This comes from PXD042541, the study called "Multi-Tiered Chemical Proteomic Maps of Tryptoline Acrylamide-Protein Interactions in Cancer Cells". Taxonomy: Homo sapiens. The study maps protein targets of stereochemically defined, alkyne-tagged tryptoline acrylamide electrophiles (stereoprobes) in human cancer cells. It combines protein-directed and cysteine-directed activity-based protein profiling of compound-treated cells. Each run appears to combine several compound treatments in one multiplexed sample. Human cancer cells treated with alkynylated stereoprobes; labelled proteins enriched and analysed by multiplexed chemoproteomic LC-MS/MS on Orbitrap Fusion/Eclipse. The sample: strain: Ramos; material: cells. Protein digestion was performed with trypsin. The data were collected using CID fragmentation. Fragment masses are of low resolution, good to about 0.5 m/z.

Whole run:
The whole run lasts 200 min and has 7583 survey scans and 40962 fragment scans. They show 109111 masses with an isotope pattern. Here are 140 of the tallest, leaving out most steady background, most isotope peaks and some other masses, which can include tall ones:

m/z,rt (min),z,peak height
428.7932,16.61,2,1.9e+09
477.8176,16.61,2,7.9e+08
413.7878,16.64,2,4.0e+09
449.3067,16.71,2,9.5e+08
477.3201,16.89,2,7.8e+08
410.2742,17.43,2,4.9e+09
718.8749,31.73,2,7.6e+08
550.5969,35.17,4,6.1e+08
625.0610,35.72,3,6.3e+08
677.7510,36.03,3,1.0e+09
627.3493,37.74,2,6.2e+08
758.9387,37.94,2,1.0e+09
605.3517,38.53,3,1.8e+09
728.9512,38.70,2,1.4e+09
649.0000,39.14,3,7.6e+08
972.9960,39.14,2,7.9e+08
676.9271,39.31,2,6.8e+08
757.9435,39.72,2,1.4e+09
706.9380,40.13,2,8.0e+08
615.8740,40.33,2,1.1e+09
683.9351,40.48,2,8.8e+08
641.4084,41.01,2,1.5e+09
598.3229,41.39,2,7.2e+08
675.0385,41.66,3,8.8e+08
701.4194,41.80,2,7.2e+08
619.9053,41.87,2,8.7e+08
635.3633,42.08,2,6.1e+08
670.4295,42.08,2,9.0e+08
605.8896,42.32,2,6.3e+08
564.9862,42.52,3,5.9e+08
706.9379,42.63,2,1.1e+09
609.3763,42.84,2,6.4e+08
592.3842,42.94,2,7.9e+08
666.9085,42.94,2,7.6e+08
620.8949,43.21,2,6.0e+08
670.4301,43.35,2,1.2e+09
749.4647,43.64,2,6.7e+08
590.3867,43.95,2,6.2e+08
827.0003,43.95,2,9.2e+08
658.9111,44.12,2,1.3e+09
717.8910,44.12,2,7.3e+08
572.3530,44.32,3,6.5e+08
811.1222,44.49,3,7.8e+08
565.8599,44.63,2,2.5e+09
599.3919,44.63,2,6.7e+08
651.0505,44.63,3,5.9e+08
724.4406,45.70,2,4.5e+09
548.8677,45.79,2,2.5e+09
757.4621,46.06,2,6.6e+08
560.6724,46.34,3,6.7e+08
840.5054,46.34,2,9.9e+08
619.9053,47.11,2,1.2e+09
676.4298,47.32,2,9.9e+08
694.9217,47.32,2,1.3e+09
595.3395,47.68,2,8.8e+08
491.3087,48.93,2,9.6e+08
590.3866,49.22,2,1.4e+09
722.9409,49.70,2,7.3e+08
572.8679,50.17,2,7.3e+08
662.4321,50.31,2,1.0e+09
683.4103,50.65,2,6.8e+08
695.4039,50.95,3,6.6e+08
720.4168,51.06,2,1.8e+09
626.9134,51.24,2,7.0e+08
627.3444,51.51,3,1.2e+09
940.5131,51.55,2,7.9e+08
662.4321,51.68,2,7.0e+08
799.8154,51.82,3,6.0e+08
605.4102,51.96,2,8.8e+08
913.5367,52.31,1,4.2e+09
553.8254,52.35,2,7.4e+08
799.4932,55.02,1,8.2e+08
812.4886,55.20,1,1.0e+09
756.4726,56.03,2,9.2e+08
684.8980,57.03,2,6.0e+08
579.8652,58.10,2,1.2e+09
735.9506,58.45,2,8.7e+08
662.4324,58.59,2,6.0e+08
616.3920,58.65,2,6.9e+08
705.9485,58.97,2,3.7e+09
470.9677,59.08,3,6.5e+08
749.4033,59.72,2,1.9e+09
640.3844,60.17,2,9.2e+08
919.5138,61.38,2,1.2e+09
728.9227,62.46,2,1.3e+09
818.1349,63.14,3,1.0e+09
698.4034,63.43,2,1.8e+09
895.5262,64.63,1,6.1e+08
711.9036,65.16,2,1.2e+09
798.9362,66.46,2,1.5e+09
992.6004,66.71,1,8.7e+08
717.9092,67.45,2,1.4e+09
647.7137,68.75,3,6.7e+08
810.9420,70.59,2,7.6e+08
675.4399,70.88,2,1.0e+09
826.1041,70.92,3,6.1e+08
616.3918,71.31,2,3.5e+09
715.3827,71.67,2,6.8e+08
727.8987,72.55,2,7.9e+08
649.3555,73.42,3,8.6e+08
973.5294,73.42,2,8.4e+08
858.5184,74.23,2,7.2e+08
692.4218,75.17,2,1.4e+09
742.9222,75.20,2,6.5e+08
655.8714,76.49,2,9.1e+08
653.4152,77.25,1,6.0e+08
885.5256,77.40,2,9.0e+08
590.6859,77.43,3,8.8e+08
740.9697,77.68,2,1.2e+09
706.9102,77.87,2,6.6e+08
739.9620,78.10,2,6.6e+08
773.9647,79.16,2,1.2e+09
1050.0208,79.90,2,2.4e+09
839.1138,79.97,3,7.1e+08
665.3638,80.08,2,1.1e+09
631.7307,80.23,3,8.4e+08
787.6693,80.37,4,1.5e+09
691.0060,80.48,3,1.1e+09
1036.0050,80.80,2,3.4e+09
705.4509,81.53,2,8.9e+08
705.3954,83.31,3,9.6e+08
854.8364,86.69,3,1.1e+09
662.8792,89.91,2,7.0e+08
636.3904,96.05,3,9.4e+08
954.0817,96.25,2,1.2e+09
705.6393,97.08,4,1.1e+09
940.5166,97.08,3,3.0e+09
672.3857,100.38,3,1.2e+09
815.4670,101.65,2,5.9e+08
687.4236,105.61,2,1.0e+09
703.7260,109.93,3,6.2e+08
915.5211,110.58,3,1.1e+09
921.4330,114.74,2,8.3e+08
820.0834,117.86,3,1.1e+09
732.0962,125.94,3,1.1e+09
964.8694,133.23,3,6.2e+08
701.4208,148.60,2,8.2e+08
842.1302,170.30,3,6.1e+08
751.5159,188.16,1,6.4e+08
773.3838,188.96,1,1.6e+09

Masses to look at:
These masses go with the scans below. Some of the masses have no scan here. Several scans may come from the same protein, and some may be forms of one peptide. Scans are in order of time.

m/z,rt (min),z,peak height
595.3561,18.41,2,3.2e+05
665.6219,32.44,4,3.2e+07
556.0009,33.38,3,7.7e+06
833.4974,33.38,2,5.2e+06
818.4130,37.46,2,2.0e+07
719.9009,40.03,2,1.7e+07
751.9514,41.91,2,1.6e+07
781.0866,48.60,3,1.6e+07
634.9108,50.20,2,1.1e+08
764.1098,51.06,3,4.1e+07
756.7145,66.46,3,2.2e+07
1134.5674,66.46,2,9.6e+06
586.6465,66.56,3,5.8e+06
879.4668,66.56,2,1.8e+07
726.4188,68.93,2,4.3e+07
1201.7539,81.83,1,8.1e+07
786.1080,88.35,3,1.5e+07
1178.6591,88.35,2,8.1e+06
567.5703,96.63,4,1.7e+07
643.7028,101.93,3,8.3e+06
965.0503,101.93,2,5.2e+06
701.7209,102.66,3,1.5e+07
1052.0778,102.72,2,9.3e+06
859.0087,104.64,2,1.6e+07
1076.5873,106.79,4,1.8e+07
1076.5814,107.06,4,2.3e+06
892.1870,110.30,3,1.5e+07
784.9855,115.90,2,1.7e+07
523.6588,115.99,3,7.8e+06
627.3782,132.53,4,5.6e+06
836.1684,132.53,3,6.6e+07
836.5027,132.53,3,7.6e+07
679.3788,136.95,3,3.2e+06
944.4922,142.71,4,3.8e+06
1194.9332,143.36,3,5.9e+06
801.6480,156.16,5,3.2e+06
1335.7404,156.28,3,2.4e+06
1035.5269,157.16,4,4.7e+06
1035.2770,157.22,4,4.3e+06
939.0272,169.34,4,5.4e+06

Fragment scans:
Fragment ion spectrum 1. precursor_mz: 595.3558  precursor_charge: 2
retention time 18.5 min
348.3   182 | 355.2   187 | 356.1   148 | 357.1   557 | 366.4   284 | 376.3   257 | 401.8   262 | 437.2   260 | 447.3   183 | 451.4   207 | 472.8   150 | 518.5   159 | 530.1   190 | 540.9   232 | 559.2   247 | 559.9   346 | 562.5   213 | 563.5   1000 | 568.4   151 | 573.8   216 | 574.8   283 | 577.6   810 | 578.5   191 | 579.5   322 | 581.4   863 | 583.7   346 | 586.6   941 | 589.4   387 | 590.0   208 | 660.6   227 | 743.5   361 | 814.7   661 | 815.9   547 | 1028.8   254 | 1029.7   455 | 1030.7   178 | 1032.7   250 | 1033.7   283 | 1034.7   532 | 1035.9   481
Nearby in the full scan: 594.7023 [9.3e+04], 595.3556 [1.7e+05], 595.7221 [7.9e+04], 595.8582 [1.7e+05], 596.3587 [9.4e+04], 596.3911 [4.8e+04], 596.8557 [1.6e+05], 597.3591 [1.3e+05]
Peak labels: 530.1 = y6+, 743.5 = y9+, 814.7 = y10+, 376.3 = b1+, 447.3 = b2+, 518.5 = b3+, 589.4 = b4+, 660.6 = b5+, 348.3 = a1+, 586.6 = p-H2O++
Rank 1: [TMTpro]-AAAAAAAAAAR (0.98)

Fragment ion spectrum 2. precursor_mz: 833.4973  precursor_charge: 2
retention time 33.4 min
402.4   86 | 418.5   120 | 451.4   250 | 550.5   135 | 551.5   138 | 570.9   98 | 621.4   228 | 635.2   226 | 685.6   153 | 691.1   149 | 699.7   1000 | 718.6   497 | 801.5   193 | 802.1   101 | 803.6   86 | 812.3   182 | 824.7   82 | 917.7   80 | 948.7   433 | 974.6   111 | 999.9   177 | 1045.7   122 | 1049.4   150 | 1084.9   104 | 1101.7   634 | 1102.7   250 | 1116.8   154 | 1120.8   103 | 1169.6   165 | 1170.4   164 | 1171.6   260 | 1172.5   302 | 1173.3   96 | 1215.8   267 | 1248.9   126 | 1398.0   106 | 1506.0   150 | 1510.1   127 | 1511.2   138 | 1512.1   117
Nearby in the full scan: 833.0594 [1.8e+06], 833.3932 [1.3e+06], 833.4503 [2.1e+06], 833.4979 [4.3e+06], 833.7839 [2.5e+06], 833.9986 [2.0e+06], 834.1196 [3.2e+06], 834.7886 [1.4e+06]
Peak labels: 451.4 = y1+, 550.5 = y2+, 948.7 = y7+, 1120.8 = y9+, 1248.9 = y10+, 418.5 = b1+, 718.6 = b4+, 974.6 = b7+, 1116.8 = b9+, 1215.8 = b10+, 803.6 = y5-NH3+, 1045.7 = b8+ or y8-H2O+, 824.7 = p-H2O++
Rank 1: [TMTpro]-IQGDGAQAAVK[TMTpro] (0.99)

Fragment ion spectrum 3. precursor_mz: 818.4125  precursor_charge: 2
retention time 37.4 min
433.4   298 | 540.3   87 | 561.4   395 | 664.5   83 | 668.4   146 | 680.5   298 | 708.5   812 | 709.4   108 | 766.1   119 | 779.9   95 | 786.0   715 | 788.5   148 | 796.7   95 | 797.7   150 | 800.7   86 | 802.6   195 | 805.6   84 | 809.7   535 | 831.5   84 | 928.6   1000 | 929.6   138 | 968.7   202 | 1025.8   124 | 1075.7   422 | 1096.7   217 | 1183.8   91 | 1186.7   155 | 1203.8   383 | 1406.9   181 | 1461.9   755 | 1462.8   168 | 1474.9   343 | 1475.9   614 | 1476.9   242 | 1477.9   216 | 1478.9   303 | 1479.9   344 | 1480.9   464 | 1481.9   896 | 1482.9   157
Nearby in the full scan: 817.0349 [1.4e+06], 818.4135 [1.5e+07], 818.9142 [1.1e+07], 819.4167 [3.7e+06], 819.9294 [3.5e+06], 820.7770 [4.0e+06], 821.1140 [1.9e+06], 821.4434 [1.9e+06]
Peak labels: 540.3 = y4+, 668.4 = y6+, 831.5 = y7+, 928.6 = y8+, 1075.7 = y9+, 1203.8 = y10+, 433.4 = b1+, 561.4 = b2+, 708.5 = b3+, 805.6 = b4+, 968.7 = b5+, 1025.8 = b6+, 1096.7 = b7+, 1183.8 = b8+, 1461.9 = b10+, 1186.7 = y10-NH3+, 788.5 = b4-NH3+, 680.5 = a3+, 809.7 = p-H2O++, 709.4 = b3+ isotope, 929.6 = y8+ isotope, 1462.8 = b10+ isotope
Rank 1: [TMTpro]-QQFPYGASYDR (0.99)

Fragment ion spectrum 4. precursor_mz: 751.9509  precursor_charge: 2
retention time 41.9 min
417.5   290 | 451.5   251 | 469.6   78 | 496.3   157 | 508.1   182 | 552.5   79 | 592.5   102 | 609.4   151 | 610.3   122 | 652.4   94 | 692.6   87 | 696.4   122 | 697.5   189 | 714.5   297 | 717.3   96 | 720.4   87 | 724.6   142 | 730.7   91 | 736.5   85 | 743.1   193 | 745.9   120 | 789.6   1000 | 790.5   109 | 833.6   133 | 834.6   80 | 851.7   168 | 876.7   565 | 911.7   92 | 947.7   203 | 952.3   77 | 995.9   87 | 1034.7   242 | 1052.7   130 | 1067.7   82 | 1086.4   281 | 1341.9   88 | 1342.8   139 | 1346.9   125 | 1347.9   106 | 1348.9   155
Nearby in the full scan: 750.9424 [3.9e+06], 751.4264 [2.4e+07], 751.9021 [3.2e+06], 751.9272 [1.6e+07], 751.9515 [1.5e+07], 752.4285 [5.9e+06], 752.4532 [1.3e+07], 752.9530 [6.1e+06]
Peak labels: 451.5 = y1+, 692.6 = y3+, 789.6 = y4+, 876.7 = y5+, 947.7 = y6+, 1034.7 = y7+, 469.6 = b5+, 714.5 = b8+, 1052.7 = b11+, 609.4 = b7-H2O+, 696.4 = b8-H2O+, 697.5 = b8-NH3+, 743.1 = p-H2O++, 790.5 = y4+ isotope
Rank 1: NAVALSASPQLK[TMTpro] (0.99)

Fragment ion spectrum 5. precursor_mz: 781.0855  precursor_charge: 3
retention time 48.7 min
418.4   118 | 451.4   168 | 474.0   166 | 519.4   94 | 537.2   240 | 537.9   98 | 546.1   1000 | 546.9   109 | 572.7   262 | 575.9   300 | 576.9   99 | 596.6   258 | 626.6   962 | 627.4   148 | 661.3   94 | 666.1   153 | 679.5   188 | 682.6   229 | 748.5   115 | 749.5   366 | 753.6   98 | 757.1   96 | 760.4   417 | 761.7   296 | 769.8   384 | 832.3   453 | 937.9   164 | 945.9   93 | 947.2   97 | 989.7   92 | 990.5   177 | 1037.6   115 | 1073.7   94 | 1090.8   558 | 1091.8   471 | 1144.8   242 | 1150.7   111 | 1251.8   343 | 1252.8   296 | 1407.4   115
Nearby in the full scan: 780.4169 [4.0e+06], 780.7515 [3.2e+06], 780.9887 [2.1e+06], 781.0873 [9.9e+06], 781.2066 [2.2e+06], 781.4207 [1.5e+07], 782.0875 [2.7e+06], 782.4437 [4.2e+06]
Peak labels: 451.4 = y1+, 679.5 = y3+, 1090.8 = y7+, 546.1 = y7++, 596.6 = y8++, 748.5 = b5+, 1037.6 = b7+, 519.4 = b7++, 1150.7 = b8+, 575.9 = b8++, 1251.8 = b9+, 626.6 = b9++, 832.3 = b13++, 945.9 = b15++, 1073.7 = y7-NH3+, 666.1 = b10-H2O++, 661.3 = b4+ or y3-H2O+, 1091.8 = y7+ isotope, 1252.8 = b9+ isotope
Rank 1: [TMTpro]-SPATSC[Carbamidomethyl]ELTPSNLNNK[TMTpro] (0.90)

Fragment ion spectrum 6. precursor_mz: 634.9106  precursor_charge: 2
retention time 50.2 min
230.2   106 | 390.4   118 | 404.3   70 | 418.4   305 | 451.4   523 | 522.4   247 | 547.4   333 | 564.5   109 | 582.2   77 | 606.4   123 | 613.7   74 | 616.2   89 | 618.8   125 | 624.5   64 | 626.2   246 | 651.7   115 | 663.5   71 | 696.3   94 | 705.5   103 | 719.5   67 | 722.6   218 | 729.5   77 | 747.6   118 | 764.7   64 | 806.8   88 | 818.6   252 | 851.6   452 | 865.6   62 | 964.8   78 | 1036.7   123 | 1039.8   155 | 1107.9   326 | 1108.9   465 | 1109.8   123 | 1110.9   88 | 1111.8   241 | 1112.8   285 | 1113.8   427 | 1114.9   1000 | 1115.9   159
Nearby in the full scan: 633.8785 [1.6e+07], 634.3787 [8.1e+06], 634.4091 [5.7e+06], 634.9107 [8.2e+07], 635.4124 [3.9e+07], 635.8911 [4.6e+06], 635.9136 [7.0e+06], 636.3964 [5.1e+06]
Peak labels: -
Rank 1: no confident match

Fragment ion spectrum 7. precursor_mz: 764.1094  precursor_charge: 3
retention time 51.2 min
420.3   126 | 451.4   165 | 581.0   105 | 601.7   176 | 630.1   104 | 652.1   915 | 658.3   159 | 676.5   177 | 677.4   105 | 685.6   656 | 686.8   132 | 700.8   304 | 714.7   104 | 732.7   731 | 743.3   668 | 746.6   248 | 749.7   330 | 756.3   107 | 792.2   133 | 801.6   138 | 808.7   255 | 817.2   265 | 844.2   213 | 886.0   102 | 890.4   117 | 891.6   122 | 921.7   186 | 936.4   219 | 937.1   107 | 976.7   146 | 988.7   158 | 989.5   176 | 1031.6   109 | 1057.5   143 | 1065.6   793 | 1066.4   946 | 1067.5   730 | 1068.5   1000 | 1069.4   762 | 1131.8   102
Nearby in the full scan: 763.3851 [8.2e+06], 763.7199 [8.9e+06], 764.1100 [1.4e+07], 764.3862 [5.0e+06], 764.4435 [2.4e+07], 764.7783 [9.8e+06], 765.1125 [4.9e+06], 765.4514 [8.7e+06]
Peak labels: 451.4 = y1+, 891.6 = y5+, 601.7 = y8++, 652.1 = y9++, 808.7 = y12++, 844.2 = y13++, 936.4 = y15++, 420.3 = b1+, 746.6 = b5+, 988.7 = b7+, 700.8 = b11++
Rank 1: [TMTpro]-DALAALETPGRPSQQK[TMTpro] (0.99)

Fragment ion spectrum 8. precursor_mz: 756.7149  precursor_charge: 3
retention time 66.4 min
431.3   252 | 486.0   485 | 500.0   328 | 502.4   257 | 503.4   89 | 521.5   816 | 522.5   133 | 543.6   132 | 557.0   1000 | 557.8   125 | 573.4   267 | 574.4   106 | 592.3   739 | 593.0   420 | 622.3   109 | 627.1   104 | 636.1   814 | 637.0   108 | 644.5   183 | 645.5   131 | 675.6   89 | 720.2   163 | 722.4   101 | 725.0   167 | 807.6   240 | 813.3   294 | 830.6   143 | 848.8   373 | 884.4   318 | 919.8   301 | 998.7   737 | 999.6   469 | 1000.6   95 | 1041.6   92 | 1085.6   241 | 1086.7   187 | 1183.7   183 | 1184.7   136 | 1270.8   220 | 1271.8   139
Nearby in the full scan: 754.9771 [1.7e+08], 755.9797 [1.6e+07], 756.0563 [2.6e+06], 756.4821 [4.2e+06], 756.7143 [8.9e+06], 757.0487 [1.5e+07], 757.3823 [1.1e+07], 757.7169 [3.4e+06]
Peak labels: 431.3 = y3+, 502.4 = y4+, 573.4 = y5+, 644.5 = y6+, 830.6 = y7+, 998.7 = y9+, 500.0 = y9++, 1085.6 = y10+, 543.6 = y10++, 807.6 = b5+, 486.0 = b6++, 1041.6 = b7+, 521.5 = b7++, 557.0 = b8++, 1183.7 = b9+, 592.3 = b9++, 1270.8 = b10+, 636.1 = b10++, 720.2 = b12++, 813.3 = b13++, 848.8 = b14++, 919.8 = b16++, 722.4 = y14-H2O++, 627.1 = b10-H2O++, 675.6 = b11-H2O++, 503.4 = y4+ isotope, 574.4 = y5+ isotope, 999.6 = y9+ isotope, 1086.7 = y10+ isotope, 1184.7 = b9+ isotope, 1271.8 = b10+ isotope
Rank 1: [TMTpro]-DMGAQYAAASPAWAAAQQR (0.99)

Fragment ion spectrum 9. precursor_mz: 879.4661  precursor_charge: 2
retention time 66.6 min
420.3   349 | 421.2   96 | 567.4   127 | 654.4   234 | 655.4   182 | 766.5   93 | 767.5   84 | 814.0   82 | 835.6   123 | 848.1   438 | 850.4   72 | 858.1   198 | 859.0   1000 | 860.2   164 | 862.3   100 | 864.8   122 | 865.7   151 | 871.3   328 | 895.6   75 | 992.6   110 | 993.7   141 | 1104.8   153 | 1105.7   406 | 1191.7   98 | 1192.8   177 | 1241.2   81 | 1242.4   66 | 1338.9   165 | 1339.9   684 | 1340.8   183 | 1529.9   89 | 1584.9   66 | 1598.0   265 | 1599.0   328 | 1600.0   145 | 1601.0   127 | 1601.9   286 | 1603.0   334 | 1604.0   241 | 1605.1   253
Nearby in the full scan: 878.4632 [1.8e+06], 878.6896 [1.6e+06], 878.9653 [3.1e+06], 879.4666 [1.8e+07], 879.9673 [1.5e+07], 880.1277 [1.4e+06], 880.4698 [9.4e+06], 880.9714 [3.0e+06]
Peak labels: 766.5 = y6+, 1104.8 = y9+, 1191.7 = y10+, 1338.9 = y11+, 420.3 = b1+, 567.4 = b2+, 654.4 = b3+, 992.6 = b6+, 421.2 = b1+ isotope
Rank 1: [TMTpro]-DFSPLQTQTFNR (0.90)

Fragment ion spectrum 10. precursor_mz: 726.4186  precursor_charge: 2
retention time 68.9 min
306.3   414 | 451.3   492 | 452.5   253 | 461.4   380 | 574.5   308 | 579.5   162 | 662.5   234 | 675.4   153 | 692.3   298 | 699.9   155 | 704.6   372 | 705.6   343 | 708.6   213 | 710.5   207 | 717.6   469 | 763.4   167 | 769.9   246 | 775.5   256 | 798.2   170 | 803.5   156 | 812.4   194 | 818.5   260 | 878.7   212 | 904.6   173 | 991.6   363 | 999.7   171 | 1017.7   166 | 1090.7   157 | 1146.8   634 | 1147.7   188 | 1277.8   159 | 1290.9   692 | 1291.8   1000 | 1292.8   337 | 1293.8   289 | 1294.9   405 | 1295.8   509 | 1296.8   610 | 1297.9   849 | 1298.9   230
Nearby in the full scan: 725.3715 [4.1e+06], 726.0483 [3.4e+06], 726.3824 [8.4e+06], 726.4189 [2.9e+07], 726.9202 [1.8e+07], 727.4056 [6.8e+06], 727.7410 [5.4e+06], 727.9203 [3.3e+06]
Peak labels: 306.3 = y2+, 878.7 = y7+, 991.6 = y8+, 1090.7 = y9+, 461.4 = b2+, 574.5 = b3+, 675.4 = b4+, 803.5 = b5+, 904.6 = b6+, 1017.7 = b7+, 1146.8 = b8+, 1277.8 = b9+, 999.7 = b7-H2O+, 775.5 = a5+, 717.6 = p-H2O++, 1147.7 = b8+ isotope
Rank 1: [TMTpro]-GVLTQTLEMR (0.99)

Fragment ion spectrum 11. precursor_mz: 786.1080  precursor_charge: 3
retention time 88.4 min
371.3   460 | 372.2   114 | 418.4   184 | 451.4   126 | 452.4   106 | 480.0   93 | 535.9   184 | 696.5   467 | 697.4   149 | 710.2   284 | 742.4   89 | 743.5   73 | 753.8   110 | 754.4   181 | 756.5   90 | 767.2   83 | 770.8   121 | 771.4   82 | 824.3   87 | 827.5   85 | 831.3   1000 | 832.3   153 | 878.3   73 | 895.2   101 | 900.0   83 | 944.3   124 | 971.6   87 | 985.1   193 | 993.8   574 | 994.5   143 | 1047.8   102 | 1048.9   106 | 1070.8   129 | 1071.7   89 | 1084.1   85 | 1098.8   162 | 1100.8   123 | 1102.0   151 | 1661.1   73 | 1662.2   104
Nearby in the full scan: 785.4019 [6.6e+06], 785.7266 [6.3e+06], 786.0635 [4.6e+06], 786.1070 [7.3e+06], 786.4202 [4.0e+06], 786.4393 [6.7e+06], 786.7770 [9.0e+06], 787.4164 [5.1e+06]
Peak labels: 371.3 = y3+, 696.5 = y6+, 418.4 = b1+, 756.5 = b4+, 971.6 = b6+, 1070.8 = b7+, 535.9 = b7++, 710.2 = b10++, 767.2 = b11++, 1661.1 = b12+, 831.3 = b12++, 944.3 = b14++, 993.8 = b15++, 372.2 = y3+ isotope, 697.4 = y6+ isotope, 1071.7 = b7+ isotope
Rank 1: [TMTpro]-LPLQSQVGQYNQPEVPVR (0.90)

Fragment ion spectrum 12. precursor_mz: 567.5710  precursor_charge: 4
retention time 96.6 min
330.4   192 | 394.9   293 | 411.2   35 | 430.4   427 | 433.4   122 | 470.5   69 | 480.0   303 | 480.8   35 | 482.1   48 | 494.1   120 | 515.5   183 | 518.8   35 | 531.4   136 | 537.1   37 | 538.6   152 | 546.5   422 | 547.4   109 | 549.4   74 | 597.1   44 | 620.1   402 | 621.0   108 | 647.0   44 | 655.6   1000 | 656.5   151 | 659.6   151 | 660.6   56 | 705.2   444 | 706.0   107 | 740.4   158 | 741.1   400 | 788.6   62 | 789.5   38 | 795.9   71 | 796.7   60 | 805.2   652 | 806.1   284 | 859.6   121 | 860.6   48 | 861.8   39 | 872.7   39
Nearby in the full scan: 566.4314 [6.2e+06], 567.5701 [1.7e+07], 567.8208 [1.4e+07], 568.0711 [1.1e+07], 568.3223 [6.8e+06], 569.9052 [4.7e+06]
Peak labels: 411.2 = y3+, 482.1 = y8++, 538.6 = y9++, 620.1 = y10++, 655.6 = y11++, 705.2 = y12++, 470.5 = y12+++, 740.4 = y13++, 494.1 = y13+++, 805.2 = y14++, 433.4 = b1+, 546.5 = b2+, 659.6 = b3+, 330.4 = b3++, 788.6 = b4+, 394.9 = b4++, 859.6 = b5+, 515.5 = b7++, 597.1 = b8++, 872.7 = b13++, 547.4 = b2+ isotope, 660.6 = b3+ isotope, 789.5 = b4+ isotope, 860.6 = b5+ isotope
Rank 1: [TMTpro]-QILEAVAYLHEN[Deamidated]GIVHR (0.75)

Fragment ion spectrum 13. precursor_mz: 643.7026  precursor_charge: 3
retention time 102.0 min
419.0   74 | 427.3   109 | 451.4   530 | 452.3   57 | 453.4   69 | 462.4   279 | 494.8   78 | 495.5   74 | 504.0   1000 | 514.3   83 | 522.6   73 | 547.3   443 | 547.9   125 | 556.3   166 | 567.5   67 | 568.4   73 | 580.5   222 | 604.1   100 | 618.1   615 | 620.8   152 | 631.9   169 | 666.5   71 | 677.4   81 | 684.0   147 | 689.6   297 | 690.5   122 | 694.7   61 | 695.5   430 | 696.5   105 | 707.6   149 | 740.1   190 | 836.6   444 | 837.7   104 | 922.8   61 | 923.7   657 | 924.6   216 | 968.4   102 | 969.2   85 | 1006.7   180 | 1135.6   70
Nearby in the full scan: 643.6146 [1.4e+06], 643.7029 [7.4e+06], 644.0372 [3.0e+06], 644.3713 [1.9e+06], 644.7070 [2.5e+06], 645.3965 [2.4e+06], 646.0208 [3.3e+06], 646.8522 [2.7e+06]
Peak labels: 451.4 = y1+, 580.5 = y2+, 695.5 = y3+, 1006.7 = y6+, 504.0 = y6++, 547.3 = y7++, 620.8 = y8++, 689.6 = b4+, 836.6 = b5+, 419.0 = b5++, 923.7 = b6+, 462.4 = b6++, 1135.6 = b8+, 568.4 = b8++, 618.1 = b9++, 740.1 = b11++, 494.8 = y6-H2O++, 453.4 = b6-H2O++, 666.5 = b10-H2O++, 677.4 = y9++ or y3-H2O+, 452.3 = y1+ isotope, 690.5 = b4+ isotope, 696.5 = y3+ isotope, 837.7 = b5+ isotope, 924.6 = b6+ isotope
Rank 1: [TMTpro]-TGLLFSPDVDEK[TMTpro] (0.99)

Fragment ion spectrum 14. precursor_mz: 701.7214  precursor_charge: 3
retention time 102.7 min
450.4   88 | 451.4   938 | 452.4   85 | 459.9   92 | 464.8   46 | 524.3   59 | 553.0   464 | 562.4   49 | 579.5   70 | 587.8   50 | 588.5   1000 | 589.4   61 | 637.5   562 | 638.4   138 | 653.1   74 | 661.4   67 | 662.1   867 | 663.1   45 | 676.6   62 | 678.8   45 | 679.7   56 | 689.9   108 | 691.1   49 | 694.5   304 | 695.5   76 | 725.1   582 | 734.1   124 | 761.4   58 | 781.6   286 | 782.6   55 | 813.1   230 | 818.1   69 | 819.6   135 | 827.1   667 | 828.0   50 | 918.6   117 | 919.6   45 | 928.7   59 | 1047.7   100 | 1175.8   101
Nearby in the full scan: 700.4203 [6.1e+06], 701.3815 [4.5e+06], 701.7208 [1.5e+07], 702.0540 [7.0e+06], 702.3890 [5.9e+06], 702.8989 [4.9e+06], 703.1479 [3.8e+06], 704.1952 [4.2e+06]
Peak labels: 451.4 = y1+, 637.5 = y2+, 694.5 = y3+, 781.6 = y4+, 928.7 = y5+, 464.8 = y5++, 562.4 = b2+, 819.6 = b5+, 918.6 = b6+, 459.9 = b6++, 1047.7 = b7+, 553.0 = b8++, 1175.8 = b9+, 588.5 = b9++, 662.1 = b10++, 734.1 = b12++, 827.1 = b13++, 579.5 = b9-H2O++, 653.1 = b10-H2O++, 725.1 = b12-H2O++, 818.1 = b13-H2O++, 452.4 = y1+ isotope, 638.4 = y2+ isotope, 695.5 = y3+ isotope, 782.6 = y4+ isotope, 919.6 = b6+ isotope
Rank 1: [TMTpro]-QESGIVEGAFSGWK[TMTpro] (0.99)

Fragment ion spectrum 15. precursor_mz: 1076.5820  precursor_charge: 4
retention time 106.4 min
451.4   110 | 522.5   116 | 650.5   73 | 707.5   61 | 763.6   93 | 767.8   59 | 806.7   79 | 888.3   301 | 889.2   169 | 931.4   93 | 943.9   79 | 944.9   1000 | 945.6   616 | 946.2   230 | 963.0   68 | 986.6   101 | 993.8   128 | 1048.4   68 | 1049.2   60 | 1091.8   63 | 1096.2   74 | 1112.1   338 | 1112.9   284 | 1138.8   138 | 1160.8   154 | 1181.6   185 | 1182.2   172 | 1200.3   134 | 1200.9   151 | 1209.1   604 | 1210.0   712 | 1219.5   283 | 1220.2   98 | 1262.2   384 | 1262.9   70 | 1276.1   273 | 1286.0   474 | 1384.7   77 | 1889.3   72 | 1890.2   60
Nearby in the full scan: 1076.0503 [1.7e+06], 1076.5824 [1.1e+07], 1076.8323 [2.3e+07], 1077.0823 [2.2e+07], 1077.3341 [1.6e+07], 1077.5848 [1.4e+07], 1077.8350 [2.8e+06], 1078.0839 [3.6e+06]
Peak labels: 451.4 = y1+, 522.5 = y2+, 650.5 = y3+, 763.6 = y4+, 1091.8 = y7+, 1112.1 = y18++, 1209.1 = y20++, 707.5 = b6+, 888.3 = b13++, 944.9 = b14++, 1138.8 = b18++
Rank 1: [Acetyl]-ATEHPEPPK[TMTpro]AELQLPPPPPPGHYGAWAAQELQAK[TMTpro] (0.90)

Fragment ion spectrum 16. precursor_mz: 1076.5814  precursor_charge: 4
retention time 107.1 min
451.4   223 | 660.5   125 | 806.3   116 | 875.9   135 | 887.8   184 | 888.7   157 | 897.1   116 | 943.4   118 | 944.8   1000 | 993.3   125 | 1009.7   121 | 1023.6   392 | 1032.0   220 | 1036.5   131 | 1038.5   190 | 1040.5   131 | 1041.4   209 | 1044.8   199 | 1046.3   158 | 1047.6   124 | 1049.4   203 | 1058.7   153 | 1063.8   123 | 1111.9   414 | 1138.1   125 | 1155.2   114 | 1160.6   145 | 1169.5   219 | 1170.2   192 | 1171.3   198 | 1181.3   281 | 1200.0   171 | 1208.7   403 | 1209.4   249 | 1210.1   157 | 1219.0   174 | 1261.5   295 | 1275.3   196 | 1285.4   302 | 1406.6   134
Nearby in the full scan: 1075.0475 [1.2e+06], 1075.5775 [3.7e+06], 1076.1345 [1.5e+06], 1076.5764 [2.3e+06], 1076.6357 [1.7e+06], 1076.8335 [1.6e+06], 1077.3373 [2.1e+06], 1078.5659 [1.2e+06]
The same precursor as scan 15. Recurring here: that scan's b14++, y18++ and y20++.
Peak labels: 1111.9 = y18++, 1160.6 = y19++, 1208.7 = y20++, 806.3 = y20+++, 1275.3 = y30+++, 944.8 = b14++, 993.3 = b15++, 943.4 = b23+++, 1181.3 = b30+++, 1219.0 = b31+++, 1261.5 = b32+++, 1285.4 = b33+++, 451.4 = y1+ or b8++, 1200.0 = y28+++ or y20-H2O++
Rank 1: [Acetyl]-ATEHPEPPK[TMTpro]AELQLPPPPPPGHYGAWAAQELQAK[TMTpro] (0.90)

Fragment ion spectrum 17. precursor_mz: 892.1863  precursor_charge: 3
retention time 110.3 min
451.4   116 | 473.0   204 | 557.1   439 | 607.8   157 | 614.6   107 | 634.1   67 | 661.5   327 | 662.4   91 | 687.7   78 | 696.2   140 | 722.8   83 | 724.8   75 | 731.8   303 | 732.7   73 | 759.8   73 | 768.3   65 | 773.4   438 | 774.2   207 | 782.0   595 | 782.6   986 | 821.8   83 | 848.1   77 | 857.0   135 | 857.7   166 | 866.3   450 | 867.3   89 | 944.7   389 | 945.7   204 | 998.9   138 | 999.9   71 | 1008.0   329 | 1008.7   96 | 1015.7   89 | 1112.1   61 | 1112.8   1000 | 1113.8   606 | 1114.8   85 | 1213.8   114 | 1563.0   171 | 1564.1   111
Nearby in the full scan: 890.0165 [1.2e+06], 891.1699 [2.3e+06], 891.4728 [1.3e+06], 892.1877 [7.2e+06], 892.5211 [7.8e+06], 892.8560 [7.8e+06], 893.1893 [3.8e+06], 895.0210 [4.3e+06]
Peak labels: 451.4 = y1+, 944.7 = y6+, 473.0 = y6++, 1015.7 = y7+, 557.1 = y8++, 1213.8 = y9+, 607.8 = y9++, 724.8 = y11++, 614.6 = b8++, 696.2 = b9++, 731.8 = b10++, 1563.0 = b11+, 782.0 = b11++, 866.3 = b13++, 634.1 = y10-H2O++, 722.8 = b10-H2O++, 821.8 = b12-H2O++, 661.5 = y3+ or b3+, 998.9 = b16-H2O++ or y16-H2O++, 1008.0 = y16++ or b16++, 1112.8 = y8+ or b18++, 945.7 = y6+ isotope, 1564.1 = b11+ isotope
Rank 1: DLK[TMTpro]PENLLYATPAPDAPLK[TMTpro] (0.99)

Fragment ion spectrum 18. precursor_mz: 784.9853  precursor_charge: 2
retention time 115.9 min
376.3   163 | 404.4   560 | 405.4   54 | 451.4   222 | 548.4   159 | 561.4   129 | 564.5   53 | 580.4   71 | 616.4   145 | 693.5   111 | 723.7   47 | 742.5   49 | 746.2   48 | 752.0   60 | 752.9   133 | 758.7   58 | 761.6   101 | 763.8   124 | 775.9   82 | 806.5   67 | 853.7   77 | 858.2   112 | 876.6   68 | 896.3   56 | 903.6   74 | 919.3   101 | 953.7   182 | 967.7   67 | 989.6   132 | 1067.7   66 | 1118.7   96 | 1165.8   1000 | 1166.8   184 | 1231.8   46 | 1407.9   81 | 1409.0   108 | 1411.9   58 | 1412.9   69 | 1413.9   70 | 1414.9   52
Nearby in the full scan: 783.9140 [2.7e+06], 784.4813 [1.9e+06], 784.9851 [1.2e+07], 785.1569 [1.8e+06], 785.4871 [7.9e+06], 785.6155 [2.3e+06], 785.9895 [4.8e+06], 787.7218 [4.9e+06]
Peak labels: 451.4 = y1+, 580.4 = y2+, 693.5 = y3+, 806.5 = y4+, 953.7 = y5+, 1165.8 = y7+, 404.4 = b1+, 616.4 = b3+, 876.6 = b5+, 989.6 = b6+, 1118.7 = b7+, 376.3 = a1+, 775.9 = p-H2O++, 405.4 = b1+ isotope, 1166.8 = y7+ isotope
Rank 1: [TMTpro]-VPDFILEK[TMTpro] (0.99)

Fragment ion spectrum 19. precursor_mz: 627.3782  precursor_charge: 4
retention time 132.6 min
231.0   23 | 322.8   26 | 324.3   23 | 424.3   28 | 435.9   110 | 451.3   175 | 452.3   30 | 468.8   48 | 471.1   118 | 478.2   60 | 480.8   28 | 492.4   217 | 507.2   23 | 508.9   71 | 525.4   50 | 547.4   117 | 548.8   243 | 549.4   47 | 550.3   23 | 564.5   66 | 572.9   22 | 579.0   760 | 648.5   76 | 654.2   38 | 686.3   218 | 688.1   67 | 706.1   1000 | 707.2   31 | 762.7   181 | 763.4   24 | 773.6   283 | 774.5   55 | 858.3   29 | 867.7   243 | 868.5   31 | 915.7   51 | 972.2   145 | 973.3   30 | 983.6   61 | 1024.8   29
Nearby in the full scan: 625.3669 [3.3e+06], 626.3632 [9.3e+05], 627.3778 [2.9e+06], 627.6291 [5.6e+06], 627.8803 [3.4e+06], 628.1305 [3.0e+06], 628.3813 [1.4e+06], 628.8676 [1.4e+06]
Peak labels: 451.3 = y1+, 564.5 = y2+, 706.1 = y10++, 471.1 = y10+++, 762.7 = y11++, 867.7 = y13++, 579.0 = y13+++, 547.4 = b2+, 773.6 = b4+, 435.9 = b5++, 983.6 = b6+, 492.4 = b6++, 915.7 = b14++, 972.2 = b15++, 452.3 = y1+ isotope, 774.5 = b4+ isotope
Rank 1: [TMTpro]-ELPEPILPADLHEALLK[TMTpro] (0.90)

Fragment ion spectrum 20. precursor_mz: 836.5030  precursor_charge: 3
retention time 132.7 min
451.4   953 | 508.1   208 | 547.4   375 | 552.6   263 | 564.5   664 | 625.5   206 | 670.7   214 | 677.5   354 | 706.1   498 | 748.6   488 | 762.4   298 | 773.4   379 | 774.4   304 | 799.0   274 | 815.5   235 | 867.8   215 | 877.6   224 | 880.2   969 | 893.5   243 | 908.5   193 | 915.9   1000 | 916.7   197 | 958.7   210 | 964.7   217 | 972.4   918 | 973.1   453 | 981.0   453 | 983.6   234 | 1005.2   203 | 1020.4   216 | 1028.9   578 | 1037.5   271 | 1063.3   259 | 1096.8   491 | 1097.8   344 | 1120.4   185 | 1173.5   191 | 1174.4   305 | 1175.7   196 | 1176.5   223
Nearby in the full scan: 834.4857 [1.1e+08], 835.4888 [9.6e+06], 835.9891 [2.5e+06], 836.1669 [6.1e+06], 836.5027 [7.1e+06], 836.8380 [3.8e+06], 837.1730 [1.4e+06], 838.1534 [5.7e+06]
Peak labels: 451.4 = y1+, 564.5 = y2+, 677.5 = y3+, 748.6 = y4+, 877.6 = y5+, 508.1 = y6++, 706.1 = y10++, 762.4 = y11++, 867.8 = y13++, 981.0 = y15++, 1037.5 = y16++, 547.4 = b2+, 773.4 = b4+, 983.6 = b6+, 1096.8 = b7+, 815.5 = b12++, 880.2 = b13++, 915.9 = b14++, 972.4 = b15++, 1028.9 = b16++, 1175.7 = b8-H2O+, 1097.8 = b7+ isotope
Rank 1: [TMTpro]-ELPEPILPADLHEALLK[TMTpro] as its M+1 isotope (0.99)

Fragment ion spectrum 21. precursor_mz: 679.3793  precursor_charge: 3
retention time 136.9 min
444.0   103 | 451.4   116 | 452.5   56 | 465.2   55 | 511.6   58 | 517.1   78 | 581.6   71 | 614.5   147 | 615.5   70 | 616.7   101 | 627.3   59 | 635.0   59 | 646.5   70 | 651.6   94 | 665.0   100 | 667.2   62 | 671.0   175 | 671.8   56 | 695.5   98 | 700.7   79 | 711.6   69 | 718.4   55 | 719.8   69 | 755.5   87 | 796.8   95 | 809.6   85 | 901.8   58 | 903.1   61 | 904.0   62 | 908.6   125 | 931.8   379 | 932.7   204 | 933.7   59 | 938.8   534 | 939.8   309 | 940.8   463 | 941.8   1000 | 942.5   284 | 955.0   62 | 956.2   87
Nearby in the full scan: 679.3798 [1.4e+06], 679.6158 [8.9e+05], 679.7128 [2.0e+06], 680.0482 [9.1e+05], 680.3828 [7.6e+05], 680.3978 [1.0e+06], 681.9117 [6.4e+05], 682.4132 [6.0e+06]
Peak labels: 444.0 = y7++, 614.5 = y10++, 695.5 = b4+, 908.6 = b6+, 931.8 = b14++, 809.6 = b5+ or y13++
Rank 1: [TMTpro]-GGFENVLEEIAELRR (0.90)

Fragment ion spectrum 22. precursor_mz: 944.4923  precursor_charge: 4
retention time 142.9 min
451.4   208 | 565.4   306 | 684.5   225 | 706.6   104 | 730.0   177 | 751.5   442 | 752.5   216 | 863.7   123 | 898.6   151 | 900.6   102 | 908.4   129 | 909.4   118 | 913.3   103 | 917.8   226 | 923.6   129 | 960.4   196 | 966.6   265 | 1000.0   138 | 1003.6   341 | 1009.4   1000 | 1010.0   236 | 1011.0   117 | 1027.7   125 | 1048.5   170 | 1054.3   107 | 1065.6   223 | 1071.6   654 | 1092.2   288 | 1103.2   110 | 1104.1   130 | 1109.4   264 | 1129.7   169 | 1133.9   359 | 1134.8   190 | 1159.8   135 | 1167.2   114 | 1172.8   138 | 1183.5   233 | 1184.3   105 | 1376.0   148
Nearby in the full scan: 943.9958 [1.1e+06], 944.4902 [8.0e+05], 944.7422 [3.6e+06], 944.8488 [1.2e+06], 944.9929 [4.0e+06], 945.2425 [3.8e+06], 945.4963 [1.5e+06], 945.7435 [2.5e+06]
Peak labels: 451.4 = y1+, 565.4 = y2+, 751.5 = y3+, 898.6 = y4+, 730.0 = y6++, 1133.9 = y13++, 1183.5 = y14++, 752.5 = y3+ isotope
Rank 1: FNQLNEDVTHVIVGDYDDELK[TMTpro]QFWNK[TMTpro] (0.90)

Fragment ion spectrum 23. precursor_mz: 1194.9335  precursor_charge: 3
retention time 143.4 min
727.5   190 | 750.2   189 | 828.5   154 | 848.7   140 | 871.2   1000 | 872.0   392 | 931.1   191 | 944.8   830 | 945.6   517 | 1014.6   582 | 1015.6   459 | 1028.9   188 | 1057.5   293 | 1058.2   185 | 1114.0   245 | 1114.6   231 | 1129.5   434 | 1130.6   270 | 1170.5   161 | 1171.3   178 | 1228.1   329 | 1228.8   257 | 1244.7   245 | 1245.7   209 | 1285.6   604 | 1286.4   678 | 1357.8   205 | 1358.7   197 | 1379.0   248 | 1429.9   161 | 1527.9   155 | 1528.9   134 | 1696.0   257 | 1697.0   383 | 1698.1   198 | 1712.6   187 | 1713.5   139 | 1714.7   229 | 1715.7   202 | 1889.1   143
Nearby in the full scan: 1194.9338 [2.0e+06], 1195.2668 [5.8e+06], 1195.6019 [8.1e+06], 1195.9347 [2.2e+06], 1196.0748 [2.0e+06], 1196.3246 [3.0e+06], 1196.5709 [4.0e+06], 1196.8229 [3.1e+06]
Peak labels: 727.5 = y7+, 828.5 = y8+, 1014.6 = y10+, 1129.5 = y11+, 1244.7 = y12+, 1357.8 = y13+, 1527.9 = y15+, 1696.0 = y17+, 848.7 = y17++, 750.2 = b10++, 871.2 = b12++, 944.8 = b13++, 1028.9 = b15++, 1057.5 = b16++, 1170.5 = b18++, 1285.6 = b20++, 1114.0 = b17++ or y21-H2O++, 1015.6 = y10+ isotope, 1130.6 = y11+ isotope, 1245.7 = y12+ isotope, 1358.7 = y13+ isotope, 1528.9 = y15+ isotope
Rank 1: [TMTpro]-QFRPPMGGYC[Carbamidomethyl]IEFPAGLIDDGETPEAAALR (0.90)

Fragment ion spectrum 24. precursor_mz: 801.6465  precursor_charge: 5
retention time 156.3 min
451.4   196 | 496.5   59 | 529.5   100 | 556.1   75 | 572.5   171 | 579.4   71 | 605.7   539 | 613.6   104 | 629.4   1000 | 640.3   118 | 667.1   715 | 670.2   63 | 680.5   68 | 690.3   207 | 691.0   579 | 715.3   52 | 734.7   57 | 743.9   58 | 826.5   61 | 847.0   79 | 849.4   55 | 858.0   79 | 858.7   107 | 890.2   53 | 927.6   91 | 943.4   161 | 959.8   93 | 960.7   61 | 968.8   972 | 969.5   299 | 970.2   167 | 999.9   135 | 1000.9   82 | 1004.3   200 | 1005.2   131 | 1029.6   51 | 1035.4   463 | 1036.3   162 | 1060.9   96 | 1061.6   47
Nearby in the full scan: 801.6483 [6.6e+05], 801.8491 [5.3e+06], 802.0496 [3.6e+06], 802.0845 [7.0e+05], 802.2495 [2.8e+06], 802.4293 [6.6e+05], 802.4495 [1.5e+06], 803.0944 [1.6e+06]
Peak labels: 451.4 = y1+, 579.4 = y2+, 680.5 = y3+, 613.6 = y8++, 968.8 = y14++, 1004.3 = y15++, 1060.9 = y16++, 743.9 = b9++, 858.0 = b11++, 943.4 = b13++, 999.9 = b14++, 1035.4 = b15++
Rank 1: [TMTpro]-K[TMTpro]GPAPELQGVEVALAPEELELDPMAMTQK[TMTpro] (0.90)

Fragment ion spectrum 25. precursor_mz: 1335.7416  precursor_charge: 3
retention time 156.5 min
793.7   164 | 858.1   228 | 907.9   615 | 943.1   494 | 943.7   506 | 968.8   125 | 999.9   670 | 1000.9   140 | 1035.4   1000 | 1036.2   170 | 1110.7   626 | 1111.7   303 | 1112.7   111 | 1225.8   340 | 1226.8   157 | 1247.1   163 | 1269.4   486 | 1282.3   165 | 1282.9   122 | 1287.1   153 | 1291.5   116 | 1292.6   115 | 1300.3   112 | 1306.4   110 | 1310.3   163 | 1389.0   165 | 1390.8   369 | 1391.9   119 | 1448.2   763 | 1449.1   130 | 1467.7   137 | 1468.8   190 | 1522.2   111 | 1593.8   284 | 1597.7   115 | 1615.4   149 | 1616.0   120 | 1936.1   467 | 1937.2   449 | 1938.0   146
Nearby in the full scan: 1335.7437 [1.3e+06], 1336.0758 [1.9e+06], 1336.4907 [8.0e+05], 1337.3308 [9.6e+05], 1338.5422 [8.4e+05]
Peak labels: 1110.7 = y7+, 1225.8 = y8+, 1467.7 = y10+, 1936.1 = y14+, 968.8 = y14++, 1522.2 = y25++, 793.7 = b10++, 858.1 = b11++, 907.9 = b12++, 943.1 = b13++, 999.9 = b14++, 1035.4 = b15++, 1269.4 = b19++, 1448.2 = b22++, 1597.7 = b25++, 1468.8 = b9-H2O+, 1111.7 = y7+ isotope, 1226.8 = y8+ isotope, 1937.2 = y14+ isotope
Rank 1: [TMTpro]-K[TMTpro]GPAPELQGVEVALAPEELELDPMAMTQK[TMTpro] as its M+1 isotope (0.60); alternatively [TMTpro]-K[TMTpro]GPAPELQ[Deamidated]GVEVALAPEELELDPMAMTQK[TMTpro] (0.20)
Either deamidation, or the instrument picked a heavier isotope.

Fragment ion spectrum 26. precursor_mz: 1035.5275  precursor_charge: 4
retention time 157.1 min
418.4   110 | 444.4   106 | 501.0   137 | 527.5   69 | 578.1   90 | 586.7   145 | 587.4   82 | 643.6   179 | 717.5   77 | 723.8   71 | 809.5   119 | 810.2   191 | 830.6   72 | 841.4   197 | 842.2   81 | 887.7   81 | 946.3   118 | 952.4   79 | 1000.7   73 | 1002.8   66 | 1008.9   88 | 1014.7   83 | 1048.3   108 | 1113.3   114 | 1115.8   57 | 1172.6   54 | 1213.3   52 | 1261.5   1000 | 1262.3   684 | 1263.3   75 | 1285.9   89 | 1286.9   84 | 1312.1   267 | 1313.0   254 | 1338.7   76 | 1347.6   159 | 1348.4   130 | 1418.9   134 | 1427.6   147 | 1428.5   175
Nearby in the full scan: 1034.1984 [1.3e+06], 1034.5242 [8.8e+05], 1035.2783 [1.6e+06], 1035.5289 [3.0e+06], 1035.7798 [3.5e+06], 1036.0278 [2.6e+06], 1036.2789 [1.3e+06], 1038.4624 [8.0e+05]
Peak labels: 527.5 = y6++, 578.1 = y7++, 1048.3 = y15++, 1261.5 = y19++, 841.4 = y19+++, 1312.1 = y20++, 1347.6 = y21++, 1427.6 = y22++, 1008.9 = y24+++, 418.4 = b1+, 717.5 = b4+, 830.6 = b5+, 887.7 = b6+, 444.4 = b6++, 1000.7 = b7+, 501.0 = b7++, 1115.8 = b8+, 1172.6 = b9+, 1285.9 = b10+, 643.6 = b10++, 1428.5 = b24++, 1286.9 = b10+ isotope
Rank 1: [TMTpro]-IPAMLGIDGLC[Carbamidomethyl]ATPSLEGFEEGEYETPGEYK[TMTpro]R as its M+1 isotope (0.99)

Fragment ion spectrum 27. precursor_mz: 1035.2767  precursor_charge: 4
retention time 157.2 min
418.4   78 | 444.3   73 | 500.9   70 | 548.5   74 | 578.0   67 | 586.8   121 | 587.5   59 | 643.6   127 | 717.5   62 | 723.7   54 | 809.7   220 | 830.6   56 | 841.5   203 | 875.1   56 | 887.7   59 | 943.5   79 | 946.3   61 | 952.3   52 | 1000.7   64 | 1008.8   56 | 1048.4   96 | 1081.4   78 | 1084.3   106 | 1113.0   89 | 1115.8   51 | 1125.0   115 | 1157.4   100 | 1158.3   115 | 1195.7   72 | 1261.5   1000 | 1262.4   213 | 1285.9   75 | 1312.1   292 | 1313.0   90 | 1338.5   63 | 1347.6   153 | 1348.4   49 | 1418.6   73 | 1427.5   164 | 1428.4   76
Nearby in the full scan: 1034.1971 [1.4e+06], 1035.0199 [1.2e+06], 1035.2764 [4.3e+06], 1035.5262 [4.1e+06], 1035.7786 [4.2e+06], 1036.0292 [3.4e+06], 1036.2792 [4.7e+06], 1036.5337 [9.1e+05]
Peak labels: 578.0 = y7++, 1048.4 = y15++, 1113.0 = y16++, 1261.5 = y19++, 841.5 = y19+++, 1312.1 = y20++, 875.1 = y20+++, 1347.6 = y21++, 1427.5 = y22++, 1008.8 = y24+++, 418.4 = b1+, 717.5 = b4+, 830.6 = b5+, 887.7 = b6+, 1000.7 = b7+, 1285.9 = b10+, 643.6 = b10++, 809.7 = b13++, 1125.0 = b19++, 586.8 = b3+ or b9++
Rank 1: [TMTpro]-IPAMLGIDGLC[Carbamidomethyl]ATPSLEGFEEGEYETPGEYK[TMTpro]R (0.99)

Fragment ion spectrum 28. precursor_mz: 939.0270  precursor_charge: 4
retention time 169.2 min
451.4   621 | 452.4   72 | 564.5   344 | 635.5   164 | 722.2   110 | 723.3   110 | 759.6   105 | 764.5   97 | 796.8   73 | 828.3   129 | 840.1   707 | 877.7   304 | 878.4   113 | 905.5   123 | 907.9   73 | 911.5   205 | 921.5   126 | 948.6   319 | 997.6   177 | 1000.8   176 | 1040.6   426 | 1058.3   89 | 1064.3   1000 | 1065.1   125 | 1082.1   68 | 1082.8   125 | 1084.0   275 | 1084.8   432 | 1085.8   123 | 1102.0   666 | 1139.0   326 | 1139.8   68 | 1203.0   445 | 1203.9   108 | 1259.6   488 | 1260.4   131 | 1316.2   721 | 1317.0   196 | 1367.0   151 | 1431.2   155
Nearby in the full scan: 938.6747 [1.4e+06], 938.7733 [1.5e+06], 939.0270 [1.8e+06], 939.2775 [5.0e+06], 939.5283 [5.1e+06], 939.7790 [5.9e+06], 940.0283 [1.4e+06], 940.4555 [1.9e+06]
Peak labels: 451.4 = y1+, 564.5 = y2+, 635.5 = y3+, 764.5 = y4+, 877.7 = y12++, 828.3 = b9++, 1000.8 = b12++, 1082.1 = b13++, 1139.0 = b14++, 1203.0 = b15++, 1259.6 = b16++, 1316.2 = b17++, 1431.2 = b19++, 452.4 = y1+ isotope
Rank 1: [TMTpro]-ALESIK[TMTpro]EFQSEEYLQIITEEEALK[TMTpro] (0.99)

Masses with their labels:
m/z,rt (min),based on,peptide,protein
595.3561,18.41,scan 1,[TMTpro]-AAAAAAAAAAR,ARID1B (or a close relative)
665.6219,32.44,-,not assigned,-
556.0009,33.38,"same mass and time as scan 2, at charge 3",[TMTpro]-IQGDGAQAAVK[TMTpro],CAMK4
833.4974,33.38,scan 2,[TMTpro]-IQGDGAQAAVK[TMTpro],CAMK4
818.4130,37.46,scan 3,[TMTpro]-QQFPYGASYDR,ARID1B
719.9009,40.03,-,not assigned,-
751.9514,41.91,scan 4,NAVALSASPQLK[TMTpro],TOPBP1
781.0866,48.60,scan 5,[TMTpro]-SPATSC[Carbamidomethyl]ELTPSNLNNK[TMTpro],ARHGAP11A
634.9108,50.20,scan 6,not assigned,-
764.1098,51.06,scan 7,[TMTpro]-DALAALETPGRPSQQK[TMTpro],TOPBP1
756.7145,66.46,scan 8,[TMTpro]-DMGAQYAAASPAWAAAQQR,ARID1B
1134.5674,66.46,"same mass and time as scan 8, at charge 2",[TMTpro]-DMGAQYAAASPAWAAAQQR,ARID1B
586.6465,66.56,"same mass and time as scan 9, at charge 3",[TMTpro]-DFSPLQTQTFNR,ARHGAP11A
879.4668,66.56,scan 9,[TMTpro]-DFSPLQTQTFNR,ARHGAP11A
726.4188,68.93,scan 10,[TMTpro]-GVLTQTLEMR,TOPBP1
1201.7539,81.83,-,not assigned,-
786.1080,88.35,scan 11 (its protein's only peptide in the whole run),[TMTpro]-LPLQSQVGQYNQPEVPVR,TCF20 (rests on one peptide)
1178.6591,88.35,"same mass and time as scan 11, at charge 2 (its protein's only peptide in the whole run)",[TMTpro]-LPLQSQVGQYNQPEVPVR,TCF20 (rests on one peptide)
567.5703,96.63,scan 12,[TMTpro]-QILEAVAYLHEN[Deamidated]GIVHR (uncertain),"CAMK4, if the peptide is right"
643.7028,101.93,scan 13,[TMTpro]-TGLLFSPDVDEK[TMTpro],ARHGAP11A
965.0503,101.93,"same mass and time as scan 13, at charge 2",[TMTpro]-TGLLFSPDVDEK[TMTpro],ARHGAP11A
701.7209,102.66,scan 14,[TMTpro]-QESGIVEGAFSGWK[TMTpro],TOPBP1
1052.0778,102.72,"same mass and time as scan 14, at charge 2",[TMTpro]-QESGIVEGAFSGWK[TMTpro],TOPBP1
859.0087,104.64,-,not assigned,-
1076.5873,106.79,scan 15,[Acetyl]-ATEHPEPPK[TMTpro]AELQLPPPPPPGHYGAWAAQELQAK[TMTpro],SF3B2
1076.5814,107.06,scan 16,[Acetyl]-ATEHPEPPK[TMTpro]AELQLPPPPPPGHYGAWAAQELQAK[TMTpro],SF3B2
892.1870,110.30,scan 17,DLK[TMTpro]PENLLYATPAPDAPLK[TMTpro],CAMK4
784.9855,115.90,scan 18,[TMTpro]-VPDFILEK[TMTpro],ARHGAP11A
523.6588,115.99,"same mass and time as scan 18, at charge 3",[TMTpro]-VPDFILEK[TMTpro],ARHGAP11A
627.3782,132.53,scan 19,[TMTpro]-ELPEPILPADLHEALLK[TMTpro],ARHGAP11A (or a close relative)
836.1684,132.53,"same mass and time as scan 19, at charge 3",[TMTpro]-ELPEPILPADLHEALLK[TMTpro],ARHGAP11A (or a close relative)
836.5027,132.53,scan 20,[TMTpro]-ELPEPILPADLHEALLK[TMTpro] as its M+1 isotope,ARHGAP11A (or a close relative)
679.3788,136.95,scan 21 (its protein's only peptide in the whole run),[TMTpro]-GGFENVLEEIAELRR,CNTRL (rests on one peptide)
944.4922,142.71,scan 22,FNQLNEDVTHVIVGDYDDELK[TMTpro]QFWNK[TMTpro],TOPBP1
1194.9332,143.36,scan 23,[TMTpro]-QFRPPMGGYC[Carbamidomethyl]IEFPAGLIDDGETPEAAALR,NUDT5
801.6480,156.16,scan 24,[TMTpro]-K[TMTpro]GPAPELQGVEVALAPEELELDPMAMTQK[TMTpro],SF3B2
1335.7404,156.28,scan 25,[TMTpro]-K[TMTpro]GPAPELQGVEVALAPEELELDPMAMTQK[TMTpro] as its M+1 isotope (uncertain),"SF3B2, if the peptide is right"
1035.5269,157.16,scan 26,[TMTpro]-IPAMLGIDGLC[Carbamidomethyl]ATPSLEGFEEGEYETPGEYK[TMTpro]R as its M+1 isotope,ARHGAP11A
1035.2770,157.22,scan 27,[TMTpro]-IPAMLGIDGLC[Carbamidomethyl]ATPSLEGFEEGEYETPGEYK[TMTpro]R,ARHGAP11A
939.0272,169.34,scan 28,[TMTpro]-ALESIK[TMTpro]EFQSEEYLQIITEEEALK[TMTpro],TOPBP1

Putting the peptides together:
- Scans 1, 3 and 8: 3 peptides of AT-rich interactive domain-containing protein 1B (ARID1B, Q8NFD5). These scans cover residues 5-15, 561-579 and 1397-1407 of its 2319 residues. 1 of the peptides could also come from a close relative.
- Scans 2 and 17: 2 peptides of Calcium/calmodulin-dependent protein kinase type IV (CAMK4, Q16566). These scans cover residues 164-182 and 378-388 of its 473 residues. Scan 12 may belong here too.
- Scans 4, 7, 10, 14, 22 and 28: 6 peptides of DNA topoisomerase 2-binding protein 1 (TOPBP1, Q92547). These scans cover residues 26-49, 389-414, 841-856, 881-892, 1059-1068 and 1385-1398 of its 1522 residues.
- Scans 5, 9, 13, 18, 19, 20, 26 and 27: 6 peptides of Rho GTPase-activating protein 11A (ARHGAP11A, Q6P4F7). These scans cover residues 127-143, 241-280, 479-490, 559-574 and 673-684 of its 1023 residues. 1 of the peptides could also come from a close relative.
- Scans 15, 16 and 24: 2 peptides of Splicing factor 3B subunit 2 (SF3B2, Q13435). These scans cover residues 2-35 and 815-843 of its 895 residues. Scan 25 may belong here too.